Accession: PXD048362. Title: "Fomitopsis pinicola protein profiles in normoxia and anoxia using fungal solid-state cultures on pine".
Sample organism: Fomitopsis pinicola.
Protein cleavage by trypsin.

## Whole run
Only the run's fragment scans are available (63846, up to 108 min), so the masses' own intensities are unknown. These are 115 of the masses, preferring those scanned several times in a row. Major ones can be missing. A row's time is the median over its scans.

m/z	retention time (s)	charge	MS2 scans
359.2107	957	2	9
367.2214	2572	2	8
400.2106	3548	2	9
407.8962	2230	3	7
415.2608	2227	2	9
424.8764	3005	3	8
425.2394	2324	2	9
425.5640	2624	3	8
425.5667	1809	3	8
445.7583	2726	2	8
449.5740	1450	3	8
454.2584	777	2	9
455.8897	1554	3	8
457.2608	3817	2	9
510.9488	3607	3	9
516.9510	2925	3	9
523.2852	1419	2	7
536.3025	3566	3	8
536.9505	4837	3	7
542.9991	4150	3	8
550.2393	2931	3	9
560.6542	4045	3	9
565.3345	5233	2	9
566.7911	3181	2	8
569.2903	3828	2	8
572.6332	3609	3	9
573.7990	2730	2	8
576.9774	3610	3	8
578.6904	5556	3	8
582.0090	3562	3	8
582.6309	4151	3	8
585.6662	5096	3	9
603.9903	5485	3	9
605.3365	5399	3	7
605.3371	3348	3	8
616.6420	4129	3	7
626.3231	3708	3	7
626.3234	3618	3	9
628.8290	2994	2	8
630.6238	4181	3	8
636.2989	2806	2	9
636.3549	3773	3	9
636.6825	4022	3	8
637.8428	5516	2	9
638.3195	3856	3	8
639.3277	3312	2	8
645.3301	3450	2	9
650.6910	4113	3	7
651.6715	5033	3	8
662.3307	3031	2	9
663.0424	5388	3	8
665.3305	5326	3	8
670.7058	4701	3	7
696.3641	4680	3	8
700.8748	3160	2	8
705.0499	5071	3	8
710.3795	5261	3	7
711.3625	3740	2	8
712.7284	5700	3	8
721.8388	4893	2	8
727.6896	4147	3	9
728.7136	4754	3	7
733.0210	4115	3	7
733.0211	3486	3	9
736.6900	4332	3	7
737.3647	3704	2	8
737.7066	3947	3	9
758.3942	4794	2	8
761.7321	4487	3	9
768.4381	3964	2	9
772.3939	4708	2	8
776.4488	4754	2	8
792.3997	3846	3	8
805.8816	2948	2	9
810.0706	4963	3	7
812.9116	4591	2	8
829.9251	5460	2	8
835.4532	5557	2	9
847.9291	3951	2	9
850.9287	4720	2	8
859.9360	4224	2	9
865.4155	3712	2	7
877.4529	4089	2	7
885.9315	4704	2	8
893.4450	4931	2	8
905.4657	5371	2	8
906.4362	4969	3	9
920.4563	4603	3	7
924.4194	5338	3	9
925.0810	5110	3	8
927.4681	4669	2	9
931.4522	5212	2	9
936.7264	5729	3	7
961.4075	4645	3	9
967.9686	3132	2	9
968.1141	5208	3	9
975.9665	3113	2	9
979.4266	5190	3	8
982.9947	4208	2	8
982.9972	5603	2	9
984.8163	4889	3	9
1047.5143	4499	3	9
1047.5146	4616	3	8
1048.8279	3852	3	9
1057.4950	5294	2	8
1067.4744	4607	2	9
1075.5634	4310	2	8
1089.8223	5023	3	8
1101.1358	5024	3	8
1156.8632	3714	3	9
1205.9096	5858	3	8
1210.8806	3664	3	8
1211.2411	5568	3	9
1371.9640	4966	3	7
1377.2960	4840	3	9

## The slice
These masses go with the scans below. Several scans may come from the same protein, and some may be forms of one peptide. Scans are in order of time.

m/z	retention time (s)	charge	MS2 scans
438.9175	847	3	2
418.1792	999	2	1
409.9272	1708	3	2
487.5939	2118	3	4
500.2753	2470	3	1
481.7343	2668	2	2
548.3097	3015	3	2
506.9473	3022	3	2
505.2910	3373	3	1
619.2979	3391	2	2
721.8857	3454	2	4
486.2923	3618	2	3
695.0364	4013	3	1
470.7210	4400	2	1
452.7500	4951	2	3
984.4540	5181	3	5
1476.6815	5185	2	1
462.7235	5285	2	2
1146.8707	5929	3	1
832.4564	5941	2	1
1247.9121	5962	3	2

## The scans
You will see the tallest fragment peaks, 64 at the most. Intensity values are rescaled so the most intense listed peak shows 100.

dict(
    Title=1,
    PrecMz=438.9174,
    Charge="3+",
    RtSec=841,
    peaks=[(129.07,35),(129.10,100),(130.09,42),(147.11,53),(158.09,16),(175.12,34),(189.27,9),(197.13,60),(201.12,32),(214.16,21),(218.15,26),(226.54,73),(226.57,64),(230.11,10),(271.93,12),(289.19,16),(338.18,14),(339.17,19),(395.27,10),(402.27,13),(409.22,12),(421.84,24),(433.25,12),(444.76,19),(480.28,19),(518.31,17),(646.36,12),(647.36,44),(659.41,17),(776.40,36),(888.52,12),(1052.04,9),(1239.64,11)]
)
Ions assigned: y1 147.11, y2 218.15, y3 289.19, y4 402.27, y6 659.41, y8 888.52, y8++ 444.76, y9++ 480.28, y1-H2O 129.10, y1-NH3 130.09, y2-NH3 201.12, b3-H2O 338.18, b3-NH3 339.17, b4-H2O 409.22, a2 214.16
ID: QINATQKEIAAK
Estimated probability: 99%
Competing matches: none
From: serine--tRNA ligase (FOMPIDRAFT_1119187, S8EAI0, Fomitopsis schrenkii)

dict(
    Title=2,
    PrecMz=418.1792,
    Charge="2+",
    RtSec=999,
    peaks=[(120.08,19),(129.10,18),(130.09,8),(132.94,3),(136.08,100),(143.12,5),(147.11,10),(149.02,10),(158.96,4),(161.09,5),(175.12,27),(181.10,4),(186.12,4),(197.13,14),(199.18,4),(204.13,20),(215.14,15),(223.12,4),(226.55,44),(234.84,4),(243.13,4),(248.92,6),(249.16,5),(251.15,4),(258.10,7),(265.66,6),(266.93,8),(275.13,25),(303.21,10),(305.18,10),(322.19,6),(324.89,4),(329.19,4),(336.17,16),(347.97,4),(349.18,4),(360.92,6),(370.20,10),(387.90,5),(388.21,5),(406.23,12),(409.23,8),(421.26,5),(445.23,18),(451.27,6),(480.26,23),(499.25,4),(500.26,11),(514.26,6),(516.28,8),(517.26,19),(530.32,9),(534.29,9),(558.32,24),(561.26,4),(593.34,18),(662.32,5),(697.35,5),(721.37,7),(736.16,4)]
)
Ions assigned: -
ID: unidentified
Seems to contain ions of: HHLGLYQTTGK [z=3] - y1 147.11, y2 204.13, b2 275.13, y3 305.18, b3 388.21, b4 445.23, y5 534.29, b5 558.32, y6 697.35, b6 721.37

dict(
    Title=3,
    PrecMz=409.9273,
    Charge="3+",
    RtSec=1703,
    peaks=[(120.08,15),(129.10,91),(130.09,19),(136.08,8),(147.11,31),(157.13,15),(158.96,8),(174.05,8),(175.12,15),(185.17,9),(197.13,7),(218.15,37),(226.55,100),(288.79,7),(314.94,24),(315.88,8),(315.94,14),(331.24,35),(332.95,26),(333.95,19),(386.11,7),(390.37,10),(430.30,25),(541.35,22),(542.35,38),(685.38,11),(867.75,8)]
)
Ions assigned: y1 147.11, y2 218.15, y3 331.24, y4 430.30, b2++ 129.10, b6 685.38, y1-NH3 130.09
ID: KKELDALVIAK
Estimated probability: 50%
Competing matches: KKELDALVLAK (confidence 50%)
These differ only by I and L, which have the same mass.
From: serine--tRNA ligase (FOMPIDRAFT_1119187, S8EAI0, Fomitopsis schrenkii)

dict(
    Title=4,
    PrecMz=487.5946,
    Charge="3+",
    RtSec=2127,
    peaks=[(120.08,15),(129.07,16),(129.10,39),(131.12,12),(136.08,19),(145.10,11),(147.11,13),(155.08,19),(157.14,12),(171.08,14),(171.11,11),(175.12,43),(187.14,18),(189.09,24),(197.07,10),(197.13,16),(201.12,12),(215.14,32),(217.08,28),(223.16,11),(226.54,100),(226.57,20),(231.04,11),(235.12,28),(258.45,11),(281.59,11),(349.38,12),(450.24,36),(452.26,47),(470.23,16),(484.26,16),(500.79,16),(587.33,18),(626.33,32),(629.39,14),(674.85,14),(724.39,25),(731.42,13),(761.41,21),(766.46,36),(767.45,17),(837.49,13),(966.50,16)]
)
Ions assigned: y1 175.12, y5 629.39, y6 766.46, y7++ 452.26, y8++ 500.79, b2 217.08, a2 189.09
ID: TDIMPHHEVLLR
Estimated probability: 99%
Competing matches: none
From: serine--tRNA ligase (FOMPIDRAFT_1119187, S8EAI0, Fomitopsis schrenkii)

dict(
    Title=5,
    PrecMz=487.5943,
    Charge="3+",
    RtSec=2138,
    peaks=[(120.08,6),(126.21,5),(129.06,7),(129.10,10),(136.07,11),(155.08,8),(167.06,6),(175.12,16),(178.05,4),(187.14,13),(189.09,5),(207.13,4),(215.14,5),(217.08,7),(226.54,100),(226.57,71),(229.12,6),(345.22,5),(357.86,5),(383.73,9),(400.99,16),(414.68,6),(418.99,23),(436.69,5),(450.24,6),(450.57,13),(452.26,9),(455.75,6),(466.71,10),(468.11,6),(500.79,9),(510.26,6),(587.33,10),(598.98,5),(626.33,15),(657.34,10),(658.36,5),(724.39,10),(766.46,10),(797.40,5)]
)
The same precursor as scan 4 and at about the same time. Recurring here: that scan's b2, y1, y6, y7++ and y8++.
Ions assigned: y1 175.12, y6 766.46, y6++ 383.73, y7++ 452.26, y8++ 500.79, b2 217.08, a2 189.09
ID: TDIMPHHEVLLR
Estimated probability: 90%
Competing matches: none
From: serine--tRNA ligase (FOMPIDRAFT_1119187, S8EAI0, Fomitopsis schrenkii)

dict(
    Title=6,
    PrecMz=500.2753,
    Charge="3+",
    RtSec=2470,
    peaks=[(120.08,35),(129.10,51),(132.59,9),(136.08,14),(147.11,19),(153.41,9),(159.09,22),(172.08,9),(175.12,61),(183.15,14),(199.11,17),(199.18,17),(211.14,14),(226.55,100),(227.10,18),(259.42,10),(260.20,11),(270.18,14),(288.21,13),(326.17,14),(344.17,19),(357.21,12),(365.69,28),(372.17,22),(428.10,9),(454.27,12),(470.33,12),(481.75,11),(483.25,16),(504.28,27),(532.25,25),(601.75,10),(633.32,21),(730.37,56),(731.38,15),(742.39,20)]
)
Ions assigned: y1 175.12, y2 288.21, y4 504.28, y5 633.32, y6 730.37, y6++ 365.69, b3 357.21, b4 454.27, LDP internal 326.17
ID: KLDPITTPESELR
Estimated probability: 99%
Competing matches: none
From: Uncharacterized protein (FOMPIDRAFT_72744, S8DWP1, Fomitopsis schrenkii)

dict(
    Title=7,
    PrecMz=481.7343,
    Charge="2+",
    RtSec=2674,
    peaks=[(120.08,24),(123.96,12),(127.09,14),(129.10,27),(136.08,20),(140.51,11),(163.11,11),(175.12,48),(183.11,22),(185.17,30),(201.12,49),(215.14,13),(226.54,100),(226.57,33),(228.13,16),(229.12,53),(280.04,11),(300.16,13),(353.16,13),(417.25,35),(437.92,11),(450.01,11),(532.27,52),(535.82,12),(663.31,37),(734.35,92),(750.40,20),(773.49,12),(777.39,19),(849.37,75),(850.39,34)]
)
Ions assigned: y1 175.12, y3 417.25, y4 532.27, y5 663.31, y6 734.35, y7 849.37, b2 229.12, b3 300.16, a2 201.12
ID: LDAMDLER
Estimated probability: 99%
Competing matches: none
From: serine--tRNA ligase (FOMPIDRAFT_1119187, S8EAI0, Fomitopsis schrenkii)

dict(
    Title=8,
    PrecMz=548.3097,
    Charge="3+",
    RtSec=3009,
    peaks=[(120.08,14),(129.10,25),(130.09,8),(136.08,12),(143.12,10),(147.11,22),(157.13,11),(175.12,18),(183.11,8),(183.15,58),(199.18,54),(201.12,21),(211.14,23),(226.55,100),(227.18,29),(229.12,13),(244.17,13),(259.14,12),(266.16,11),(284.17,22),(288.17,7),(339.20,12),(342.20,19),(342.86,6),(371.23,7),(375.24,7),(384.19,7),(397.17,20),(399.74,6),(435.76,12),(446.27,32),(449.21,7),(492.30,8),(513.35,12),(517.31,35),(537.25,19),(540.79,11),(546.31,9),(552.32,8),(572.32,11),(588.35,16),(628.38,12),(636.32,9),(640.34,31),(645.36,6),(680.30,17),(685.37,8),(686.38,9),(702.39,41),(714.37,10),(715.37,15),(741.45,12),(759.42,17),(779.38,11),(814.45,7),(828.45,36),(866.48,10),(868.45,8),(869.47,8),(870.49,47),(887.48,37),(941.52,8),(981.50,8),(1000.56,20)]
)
Ions assigned: y1 175.12, y3 375.24, y4 446.27, y5 517.31, y6 588.35, y7 702.39, b2 201.12, b6 686.38, b8 828.45, y2-NH3 259.14, y7-NH3 685.37, b2-H2O 183.11, KEL internal 371.23
ID: LSDKELAAINAAAVTR
Estimated probability: 50%
Competing matches: ISDKELAAINAAAVTR (confidence 50%)
These differ only by I and L, which have the same mass.
From: Vacuolar proton pump subunit B (FOMPIDRAFT_1021534, S8EQK6, Fomitopsis schrenkii)

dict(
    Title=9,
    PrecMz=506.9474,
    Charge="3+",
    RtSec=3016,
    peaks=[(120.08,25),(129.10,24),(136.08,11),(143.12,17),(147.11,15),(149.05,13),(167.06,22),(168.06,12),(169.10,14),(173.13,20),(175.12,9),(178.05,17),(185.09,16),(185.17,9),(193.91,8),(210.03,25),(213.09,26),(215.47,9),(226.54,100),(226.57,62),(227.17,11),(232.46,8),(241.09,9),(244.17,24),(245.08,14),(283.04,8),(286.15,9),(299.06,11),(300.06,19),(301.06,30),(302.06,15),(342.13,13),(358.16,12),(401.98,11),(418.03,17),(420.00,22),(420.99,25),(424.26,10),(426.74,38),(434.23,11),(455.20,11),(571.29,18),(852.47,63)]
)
Ions assigned: -
ID: unassigned

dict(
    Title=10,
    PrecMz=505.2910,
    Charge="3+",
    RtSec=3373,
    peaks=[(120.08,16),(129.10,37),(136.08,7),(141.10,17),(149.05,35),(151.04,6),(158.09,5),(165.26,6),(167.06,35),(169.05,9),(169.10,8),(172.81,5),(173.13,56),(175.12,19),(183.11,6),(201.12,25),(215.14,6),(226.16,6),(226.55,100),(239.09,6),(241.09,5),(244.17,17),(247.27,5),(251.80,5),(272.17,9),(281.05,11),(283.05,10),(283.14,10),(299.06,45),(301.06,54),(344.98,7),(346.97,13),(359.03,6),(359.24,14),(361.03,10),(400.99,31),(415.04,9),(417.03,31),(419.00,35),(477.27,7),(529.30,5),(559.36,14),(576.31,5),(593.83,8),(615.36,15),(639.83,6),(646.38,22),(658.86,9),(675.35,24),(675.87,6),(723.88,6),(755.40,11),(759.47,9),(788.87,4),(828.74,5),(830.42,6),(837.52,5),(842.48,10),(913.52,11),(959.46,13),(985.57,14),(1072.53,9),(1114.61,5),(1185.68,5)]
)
Ions assigned: y1 175.12, y3 359.24, y5 559.36, y6 646.38, y7 759.47, y9 985.57, y10 1114.61, b2 201.12, b5 529.30, b7 755.40, y1-NH3 158.09, b2-H2O 183.11, a2 173.13, a3 244.17
ID: LSAKEPELSSLLAR
Estimated probability: 99%
Competing matches: none
From: Uncharacterized protein (FOMPIDRAFT_72744, S8DWP1, Fomitopsis schrenkii)

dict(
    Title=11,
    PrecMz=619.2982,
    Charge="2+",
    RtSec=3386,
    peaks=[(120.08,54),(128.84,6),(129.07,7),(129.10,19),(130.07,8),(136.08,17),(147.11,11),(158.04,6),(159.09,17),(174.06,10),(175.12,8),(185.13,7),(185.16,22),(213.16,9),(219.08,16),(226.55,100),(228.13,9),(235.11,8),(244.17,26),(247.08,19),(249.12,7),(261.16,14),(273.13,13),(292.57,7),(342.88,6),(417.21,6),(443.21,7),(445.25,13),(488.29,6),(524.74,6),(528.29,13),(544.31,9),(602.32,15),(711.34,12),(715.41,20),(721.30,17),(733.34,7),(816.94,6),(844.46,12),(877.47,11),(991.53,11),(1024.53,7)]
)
Ions assigned: y1 147.11, y2 261.16, y4 488.29, y5 602.32, y6 715.41, y7 844.46, y8 991.53, b2 247.08, y1-H2O 129.10, a2 219.08, Imm-F 120.08
ID: MDFEINNINK
Estimated probability: 99%
Competing matches: none
From: serine--tRNA ligase (FOMPIDRAFT_1119187, S8EAI0, Fomitopsis schrenkii)

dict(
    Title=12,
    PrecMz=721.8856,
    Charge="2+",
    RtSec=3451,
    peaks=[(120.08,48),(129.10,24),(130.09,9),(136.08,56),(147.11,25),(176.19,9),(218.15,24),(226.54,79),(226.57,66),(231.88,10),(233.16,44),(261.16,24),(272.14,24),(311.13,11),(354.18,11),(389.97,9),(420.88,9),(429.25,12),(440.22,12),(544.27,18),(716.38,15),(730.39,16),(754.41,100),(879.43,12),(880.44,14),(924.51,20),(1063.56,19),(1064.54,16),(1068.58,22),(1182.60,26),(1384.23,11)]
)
Ions assigned: y1 147.11, y4 429.25, y5 544.27, y7 754.41, y9 924.51, y11 1068.58, y12 1182.60, b2 261.16, y1-H2O 129.10, y1-NH3 130.09, a2 233.16, Imm-F 120.08
ID: IFNGSGLPIDQGPK
Estimated probability: 99%
Competing matches: none
From: Vacuolar proton pump subunit B (FOMPIDRAFT_1021534, S8EQK6, Fomitopsis schrenkii)

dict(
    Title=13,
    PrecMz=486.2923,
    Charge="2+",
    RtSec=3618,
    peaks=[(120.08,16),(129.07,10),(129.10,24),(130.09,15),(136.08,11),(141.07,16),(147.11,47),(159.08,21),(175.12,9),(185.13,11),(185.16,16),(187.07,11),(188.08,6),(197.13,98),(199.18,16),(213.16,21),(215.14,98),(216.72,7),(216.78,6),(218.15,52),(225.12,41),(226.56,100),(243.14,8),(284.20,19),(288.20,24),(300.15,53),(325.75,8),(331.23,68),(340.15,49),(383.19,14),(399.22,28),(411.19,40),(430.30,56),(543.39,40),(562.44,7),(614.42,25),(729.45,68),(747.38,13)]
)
Ions assigned: y1 147.11, y2 218.15, y3 331.23, y4 430.30, y5 543.39, y6 614.42, y7 729.45, b2 243.14, y1-H2O 129.10, y1-NH3 130.09, b2-H2O 225.12, b3-H2O 340.15, b4-H2O 411.19, a2 215.14, DA-CO internal 159.08, AL internal 185.13, LV-CO internal 185.16, DA internal 187.07, LV internal 213.16, ALV internal 284.20, LDA internal 300.15, DALV internal 399.22
ID: ELDALVIAK
Estimated probability: 50%
Competing matches: ELDALVLAK (confidence 50%)
These differ only by I and L, which have the same mass.
From: serine--tRNA ligase (FOMPIDRAFT_1119187, S8EAI0, Fomitopsis schrenkii)

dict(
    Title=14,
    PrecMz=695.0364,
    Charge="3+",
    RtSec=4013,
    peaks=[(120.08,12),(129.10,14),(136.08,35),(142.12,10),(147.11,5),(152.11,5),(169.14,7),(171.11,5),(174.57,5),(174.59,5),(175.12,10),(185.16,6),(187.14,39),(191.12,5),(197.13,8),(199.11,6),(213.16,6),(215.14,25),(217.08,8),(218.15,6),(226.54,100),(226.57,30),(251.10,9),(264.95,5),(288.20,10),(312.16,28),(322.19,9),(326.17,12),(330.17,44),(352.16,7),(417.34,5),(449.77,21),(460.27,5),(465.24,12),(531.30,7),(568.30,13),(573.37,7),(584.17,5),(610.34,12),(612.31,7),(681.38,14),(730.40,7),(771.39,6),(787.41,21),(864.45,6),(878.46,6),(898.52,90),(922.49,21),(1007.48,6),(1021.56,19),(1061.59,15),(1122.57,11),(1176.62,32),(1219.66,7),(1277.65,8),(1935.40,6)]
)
Ions assigned: y1 175.12, y2 288.20, y8 787.41, y14++ 771.39, b2 215.14, b3 330.17, b2-H2O 197.13, b3-H2O 312.16, a2 187.14, Imm-F 120.08
ID: TLDVLHFIDNKGGNAAEIR
Estimated probability: 90%
Competing matches: none
From: serine--tRNA ligase (FOMPIDRAFT_1119187, S8EAI0, Fomitopsis schrenkii)
Looks chimeric with: LTDYPEVIEIAK [z=2] - y1 147.11, y2 218.15, y4 460.27, y5 573.37, y8 898.52, y9 1061.59, y10 1176.62

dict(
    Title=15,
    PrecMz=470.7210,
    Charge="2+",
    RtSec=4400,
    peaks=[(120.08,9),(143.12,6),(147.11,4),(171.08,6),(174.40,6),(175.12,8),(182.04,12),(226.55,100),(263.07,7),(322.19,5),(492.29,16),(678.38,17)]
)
Ions assigned: y1 175.12, y2 322.19, y4 492.29, y5 678.38, b2 263.07, Imm-F 120.08
ID: DM(+15.99)WGIFR
Estimated probability: 99%
Competing matches: none
From: serine--tRNA ligase (FOMPIDRAFT_1119187, S8EAI0, Fomitopsis schrenkii)

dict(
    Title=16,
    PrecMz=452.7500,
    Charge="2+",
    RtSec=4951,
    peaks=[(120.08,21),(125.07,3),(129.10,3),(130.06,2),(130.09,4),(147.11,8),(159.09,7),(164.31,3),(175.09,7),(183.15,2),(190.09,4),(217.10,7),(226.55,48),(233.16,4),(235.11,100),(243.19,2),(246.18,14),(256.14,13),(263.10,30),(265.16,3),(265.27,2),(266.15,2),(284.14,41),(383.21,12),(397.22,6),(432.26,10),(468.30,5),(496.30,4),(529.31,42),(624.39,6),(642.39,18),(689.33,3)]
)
Ions assigned: y1 147.11, y2 246.18, y3 432.26, y4 529.31, y4++ 265.16, y5 642.39, b2 263.10, y1-H2O 129.10, y1-NH3 130.09, a2 235.11, PW-CO internal 256.14, PW internal 284.14, PWV internal 383.21, LPW internal 397.22, LPWV internal 496.30, Imm-F 120.08, Imm-W 159.09
ID: DFLPWVK
Estimated probability: 99%
Competing matches: none
From: serine--tRNA ligase (FOMPIDRAFT_1119187, S8EAI0, Fomitopsis schrenkii)

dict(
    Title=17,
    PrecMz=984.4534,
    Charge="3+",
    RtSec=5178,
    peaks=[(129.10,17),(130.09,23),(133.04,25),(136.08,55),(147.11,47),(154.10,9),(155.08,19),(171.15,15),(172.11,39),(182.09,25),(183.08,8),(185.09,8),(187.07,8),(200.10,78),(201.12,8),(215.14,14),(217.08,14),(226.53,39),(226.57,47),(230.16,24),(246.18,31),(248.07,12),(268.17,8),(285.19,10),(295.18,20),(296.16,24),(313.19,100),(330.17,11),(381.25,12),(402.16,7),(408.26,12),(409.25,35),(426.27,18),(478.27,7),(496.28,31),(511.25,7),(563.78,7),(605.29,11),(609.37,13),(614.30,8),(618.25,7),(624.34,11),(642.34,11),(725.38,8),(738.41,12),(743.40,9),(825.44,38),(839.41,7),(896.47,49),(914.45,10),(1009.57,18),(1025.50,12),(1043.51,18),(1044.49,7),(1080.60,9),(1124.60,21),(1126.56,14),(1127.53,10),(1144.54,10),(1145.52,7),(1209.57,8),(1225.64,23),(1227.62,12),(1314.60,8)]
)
Ions assigned: y1 147.11, y2 246.18, y3 409.25, b2 200.10, b3 313.19, b4 426.27, b6 642.34, b7 743.40, b10 914.45, b11 1043.51, b12 1144.54, y1-H2O 129.10, y1-NH3 130.09, b2-H2O 182.09, b2-NH3 183.08, b3-H2O 295.18, b3-NH3 296.16, b4-H2O 408.26, b5-NH3 496.28, b6-H2O 624.34, b7-H2O 725.38, b11-H2O 1025.50, b12-NH3 1127.53, b14-H2O 1314.60, a2 172.11, a3 285.19, GE internal 187.07, LS internal 201.12, SE internal 217.08, SC(+57.02) internal 248.07, LSE internal 330.17, Imm-C(cam) 133.04, Imm-Y 136.08
ID: QAILSETGGGETTSC(+57.02)YTDLDQ(+0.98)ELAYVK picked at isotope +1
Estimated probability: 80%
Competing matches: QAILSETGGGETTSC(+57.02)YTDLDQELAYVK picked at isotope +2 (confidence 10%)
Deamidation and a 13C precursor both add about 1 Da.
From: cellulase (DAEQUDRAFT_761035, A0A165UKW8, Daedalea quercina)

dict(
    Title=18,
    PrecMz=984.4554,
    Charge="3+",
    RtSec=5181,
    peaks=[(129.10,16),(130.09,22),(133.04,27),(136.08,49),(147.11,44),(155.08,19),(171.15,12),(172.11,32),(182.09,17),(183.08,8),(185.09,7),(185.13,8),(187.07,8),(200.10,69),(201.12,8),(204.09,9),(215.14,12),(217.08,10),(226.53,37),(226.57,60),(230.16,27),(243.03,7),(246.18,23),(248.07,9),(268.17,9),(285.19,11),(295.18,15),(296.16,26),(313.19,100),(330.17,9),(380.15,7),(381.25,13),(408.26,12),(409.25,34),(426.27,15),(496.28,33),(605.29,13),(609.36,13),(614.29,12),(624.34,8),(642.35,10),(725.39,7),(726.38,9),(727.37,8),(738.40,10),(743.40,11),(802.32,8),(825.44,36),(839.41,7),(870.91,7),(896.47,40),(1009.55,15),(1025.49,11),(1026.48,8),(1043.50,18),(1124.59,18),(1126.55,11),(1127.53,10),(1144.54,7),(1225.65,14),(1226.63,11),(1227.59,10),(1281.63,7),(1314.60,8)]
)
Ions assigned: y1 147.11, y2 246.18, y3 409.25, b2 200.10, b3 313.19, b4 426.27, b6 642.35, b7 743.40, b11 1043.50, y1-H2O 129.10, y1-NH3 130.09, b2-H2O 182.09, b2-NH3 183.08, b3-H2O 295.18, b3-NH3 296.16, b4-H2O 408.26, b5-NH3 496.28, b6-H2O 624.34, b7-H2O 725.39, b11-H2O 1025.49, b11-NH3 1026.48, b12-H2O 1126.55, b12-NH3 1127.53, b13-H2O 1227.59, a2 172.11, a3 285.19, AI internal 185.13, GE internal 187.07, LS internal 201.12, SE internal 217.08, SC(+57.02) internal 248.07, LSE internal 330.17, YTD internal 380.15, Imm-C(cam) 133.04, Imm-Y 136.08
ID: QAILSETGGGETTSC(+57.02)YTDLDQ(+0.98)ELAYVK picked at isotope +1
Estimated probability: 85%
Competing matches: none
From: cellulase (DAEQUDRAFT_761035, A0A165UKW8, Daedalea quercina)

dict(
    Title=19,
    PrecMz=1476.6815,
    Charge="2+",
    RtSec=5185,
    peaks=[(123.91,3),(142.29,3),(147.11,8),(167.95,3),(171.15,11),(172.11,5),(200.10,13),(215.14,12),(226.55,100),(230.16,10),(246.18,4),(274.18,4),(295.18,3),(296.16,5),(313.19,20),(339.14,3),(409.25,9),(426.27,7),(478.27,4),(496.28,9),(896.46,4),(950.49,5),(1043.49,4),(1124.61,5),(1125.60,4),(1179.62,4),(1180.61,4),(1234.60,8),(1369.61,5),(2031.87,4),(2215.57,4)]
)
Ions assigned: y1 147.11, y2 246.18, y3 409.25, b2 200.10, b3 313.19, b4 426.27, b11 1043.49, b3-H2O 295.18, b3-NH3 296.16, b5-NH3 496.28, b10-H2O 896.46, a2 172.11
ID: QAILSETGGGETTSC(+57.02)YTDLDQ(+0.98)ELAYVK picked at isotope +2
Estimated probability: 85%
Competing matches: none
From: cellulase (DAEQUDRAFT_761035, A0A165UKW8, Daedalea quercina)

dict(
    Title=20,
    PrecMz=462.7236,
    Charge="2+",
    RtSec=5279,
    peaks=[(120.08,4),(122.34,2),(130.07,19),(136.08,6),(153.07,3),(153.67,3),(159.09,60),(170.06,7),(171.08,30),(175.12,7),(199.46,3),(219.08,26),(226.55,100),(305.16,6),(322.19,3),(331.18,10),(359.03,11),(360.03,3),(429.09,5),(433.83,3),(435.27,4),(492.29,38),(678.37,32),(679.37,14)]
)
Compared with scan 15, this peptide measures about 15.99 Da lighter. Shared peaks include scan 15's y1, y2, y4 and y5.
Ions assigned: y1 175.12, y2 322.19, y3 435.27, y4 492.29, y5 678.37, y2-NH3 305.16, y5-NH3++ 331.18, a2 219.08, Imm-F 120.08, Imm-W 159.09
ID: DMWGIFR
Estimated probability: 99%
Competing matches: none
From: serine--tRNA ligase (FOMPIDRAFT_1119187, S8EAI0, Fomitopsis schrenkii)

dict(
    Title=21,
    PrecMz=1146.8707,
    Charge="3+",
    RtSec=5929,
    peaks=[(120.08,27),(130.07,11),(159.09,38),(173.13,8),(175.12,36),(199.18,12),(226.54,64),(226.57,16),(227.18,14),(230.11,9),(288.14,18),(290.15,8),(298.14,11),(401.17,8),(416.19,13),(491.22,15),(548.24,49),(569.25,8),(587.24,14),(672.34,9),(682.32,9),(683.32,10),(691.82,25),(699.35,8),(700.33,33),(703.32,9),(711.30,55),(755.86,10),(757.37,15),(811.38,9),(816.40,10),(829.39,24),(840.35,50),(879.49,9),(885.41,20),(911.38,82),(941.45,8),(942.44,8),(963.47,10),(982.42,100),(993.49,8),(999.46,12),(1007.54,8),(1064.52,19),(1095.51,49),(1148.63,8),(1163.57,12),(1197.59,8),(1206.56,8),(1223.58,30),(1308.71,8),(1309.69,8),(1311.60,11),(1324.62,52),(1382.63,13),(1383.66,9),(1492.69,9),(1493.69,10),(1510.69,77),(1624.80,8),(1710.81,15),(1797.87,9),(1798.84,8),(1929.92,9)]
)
Ions assigned: y1 175.12, y2 290.15, y4 491.22, y5 548.24, y6 711.30, y7 840.35, y8 911.38, y9 982.42, y11 1223.58, y12 1324.62, y13++ 755.86, y15 1710.81, b6 699.35, b9 941.45, b15 1510.69, b6-NH3 682.32, b15-H2O 1492.69, II-CO internal 199.18, II internal 227.18, TQ internal 230.11, WT internal 288.14, WTQ internal 416.19, Imm-F 120.08, Imm-W 159.09, b9 isotope 942.44, b15-H2O isotope 1493.69
ID: WNGDIIGQGGPTNAEFASIWTQLAAEYGSNDR
Estimated probability: 99%
Competing matches: none
From: cellulase (DAEQUDRAFT_761035, A0A165UKW8, Daedalea quercina)

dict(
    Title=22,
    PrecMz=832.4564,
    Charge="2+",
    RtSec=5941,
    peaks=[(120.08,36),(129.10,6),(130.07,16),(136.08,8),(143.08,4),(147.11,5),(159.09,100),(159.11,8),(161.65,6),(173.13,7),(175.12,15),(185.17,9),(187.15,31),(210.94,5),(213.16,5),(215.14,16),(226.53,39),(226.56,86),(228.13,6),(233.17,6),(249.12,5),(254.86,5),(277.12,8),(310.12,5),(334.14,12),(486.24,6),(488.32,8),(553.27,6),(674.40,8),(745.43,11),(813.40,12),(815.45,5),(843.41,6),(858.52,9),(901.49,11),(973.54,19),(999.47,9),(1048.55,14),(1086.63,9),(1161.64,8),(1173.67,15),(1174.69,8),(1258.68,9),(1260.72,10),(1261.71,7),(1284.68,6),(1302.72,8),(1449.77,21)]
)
Ions assigned: y1 175.12, y4 488.32, y5 674.40, y6 745.43, y7 858.52, y8 973.54, y9 1086.63, y10 1173.67, y11 1302.72, y12 1449.77, b2 215.14, y11-H2O 1284.68, a2 187.15, FE-CO internal 249.12, FE internal 277.12, Imm-F 120.08, Imm-W 159.09
ID: TIFESLDLAWSLLR
Estimated probability: 99%
Competing matches: none
From: Vacuolar proton pump subunit B (FOMPIDRAFT_1021534, S8EQK6, Fomitopsis schrenkii)

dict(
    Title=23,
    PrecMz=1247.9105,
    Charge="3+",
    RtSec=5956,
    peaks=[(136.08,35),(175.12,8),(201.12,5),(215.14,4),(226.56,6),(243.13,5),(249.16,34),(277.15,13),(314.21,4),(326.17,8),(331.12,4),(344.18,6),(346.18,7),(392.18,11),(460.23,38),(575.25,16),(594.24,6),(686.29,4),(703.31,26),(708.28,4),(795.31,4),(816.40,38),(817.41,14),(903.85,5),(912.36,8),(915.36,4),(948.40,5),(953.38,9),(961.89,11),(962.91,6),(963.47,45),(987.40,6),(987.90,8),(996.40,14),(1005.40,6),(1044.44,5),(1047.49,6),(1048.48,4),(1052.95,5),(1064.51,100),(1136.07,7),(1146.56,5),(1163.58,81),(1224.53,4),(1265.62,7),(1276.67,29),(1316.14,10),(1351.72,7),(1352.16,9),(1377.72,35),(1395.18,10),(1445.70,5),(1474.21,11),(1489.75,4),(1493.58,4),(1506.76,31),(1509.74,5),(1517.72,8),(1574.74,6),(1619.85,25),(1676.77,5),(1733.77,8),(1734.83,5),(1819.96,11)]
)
Ions assigned: y1 175.12, y3 346.18, y4 460.23, y5 575.25, y6 703.31, y7 816.40, y8 963.47, y9 1064.51, y10 1163.58, y11 1276.67, y12 1377.72, y13 1506.76, y14 1619.85, y25++ 1395.18, y26++ 1445.70, y27++ 1474.21, y28++ 1517.72, y29++ 1574.74, b2 277.15, b3 392.18, b5 594.24, b6 708.28, b7 795.31, b9 953.38, y6-NH3 686.29, y9-NH3 1047.49, y10-NH3 1146.56, y13-NH3 1489.75, b20-H2O++ 1052.95, b23-H2O++ 1224.53, a2 249.16, VT internal 201.12, TL internal 215.14, LE internal 243.13, TLV internal 314.21, LET-H2O internal 326.17, LET internal 344.18, Imm-Y 136.08
ID: YLDSDNSGTHSTCVTNNVDVLETLVTFLQDNGNR
Estimated probability: 99%
Competing matches: none
From: cellulase (DAEQUDRAFT_761035, A0A165UKW8, Daedalea quercina)

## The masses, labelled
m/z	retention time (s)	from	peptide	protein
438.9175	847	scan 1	QINATQKEIAAK	serine--tRNA ligase (S8EAI0)
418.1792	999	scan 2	unknown	-
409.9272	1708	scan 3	KKELDALVIAK (I or L uncertain)	serine--tRNA ligase (S8EAI0)
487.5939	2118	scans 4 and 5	TDIMPHHEVLLR	serine--tRNA ligase (S8EAI0)
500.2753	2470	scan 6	KLDPITTPESELR	Uncharacterized protein (S8DWP1)
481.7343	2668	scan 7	LDAMDLER	serine--tRNA ligase (S8EAI0)
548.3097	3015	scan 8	LSDKELAAINAAAVTR (I or L uncertain)	Vacuolar proton pump subunit B (S8EQK6)
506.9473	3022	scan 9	unknown	-
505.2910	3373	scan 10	LSAKEPELSSLLAR	Uncharacterized protein (S8DWP1)
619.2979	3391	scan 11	MDFEINNINK	serine--tRNA ligase (S8EAI0)
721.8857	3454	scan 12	IFNGSGLPIDQGPK	Vacuolar proton pump subunit B (S8EQK6)
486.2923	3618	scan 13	ELDALVIAK (I or L uncertain)	serine--tRNA ligase (S8EAI0)
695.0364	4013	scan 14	TLDVLHFIDNKGGNAAEIR	serine--tRNA ligase (S8EAI0)
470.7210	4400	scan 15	DM(+15.99)WGIFR	serine--tRNA ligase (S8EAI0)
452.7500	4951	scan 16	DFLPWVK	serine--tRNA ligase (S8EAI0)
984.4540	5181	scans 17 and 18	QAILSETGGGETTSC(+57.02)YTDLDQ(+0.98)ELAYVK picked at isotope +1	cellulase (A0A165UKW8)
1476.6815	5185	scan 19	QAILSETGGGETTSC(+57.02)YTDLDQ(+0.98)ELAYVK picked at isotope +2	cellulase (A0A165UKW8)
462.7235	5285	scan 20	DMWGIFR	serine--tRNA ligase (S8EAI0)
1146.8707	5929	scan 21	WNGDIIGQGGPTNAEFASIWTQLAAEYGSNDR	cellulase (A0A165UKW8)
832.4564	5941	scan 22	TIFESLDLAWSLLR	Vacuolar proton pump subunit B (S8EQK6)
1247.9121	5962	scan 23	YLDSDNSGTHSTCVTNNVDVLETLVTFLQDNGNR	cellulase (A0A165UKW8)

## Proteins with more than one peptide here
- Scans 1, 3, 4, 5, 7, 11, 13, 14, 15, 16 and 20: 9 peptides of serine--tRNA ligase (FOMPIDRAFT_1119187, S8EAI0, Fomitopsis schrenkii). These scans cover residues 2-20, 46-67, 81-91, 145-164, 284-290 and 435-441 of its 452 residues.
- Scans 6 and 10: 2 peptides of Uncharacterized protein (FOMPIDRAFT_72744, S8DWP1, Fomitopsis schrenkii). These scans cover residues 131-143 and 198-211 of its 729 residues.
- Scans 8, 12 and 22: 3 peptides of Vacuolar proton pump subunit B (FOMPIDRAFT_1021534, S8EQK6, Fomitopsis schrenkii). These scans cover residues 7-22, 116-129 and 458-471 of its 517 residues.
- Scans 17, 18, 19, 21 and 23: 3 peptides of cellulase (DAEQUDRAFT_761035, A0A165UKW8, Daedalea quercina). These scans cover residues 120-151 and 229-289 of its 335 residues.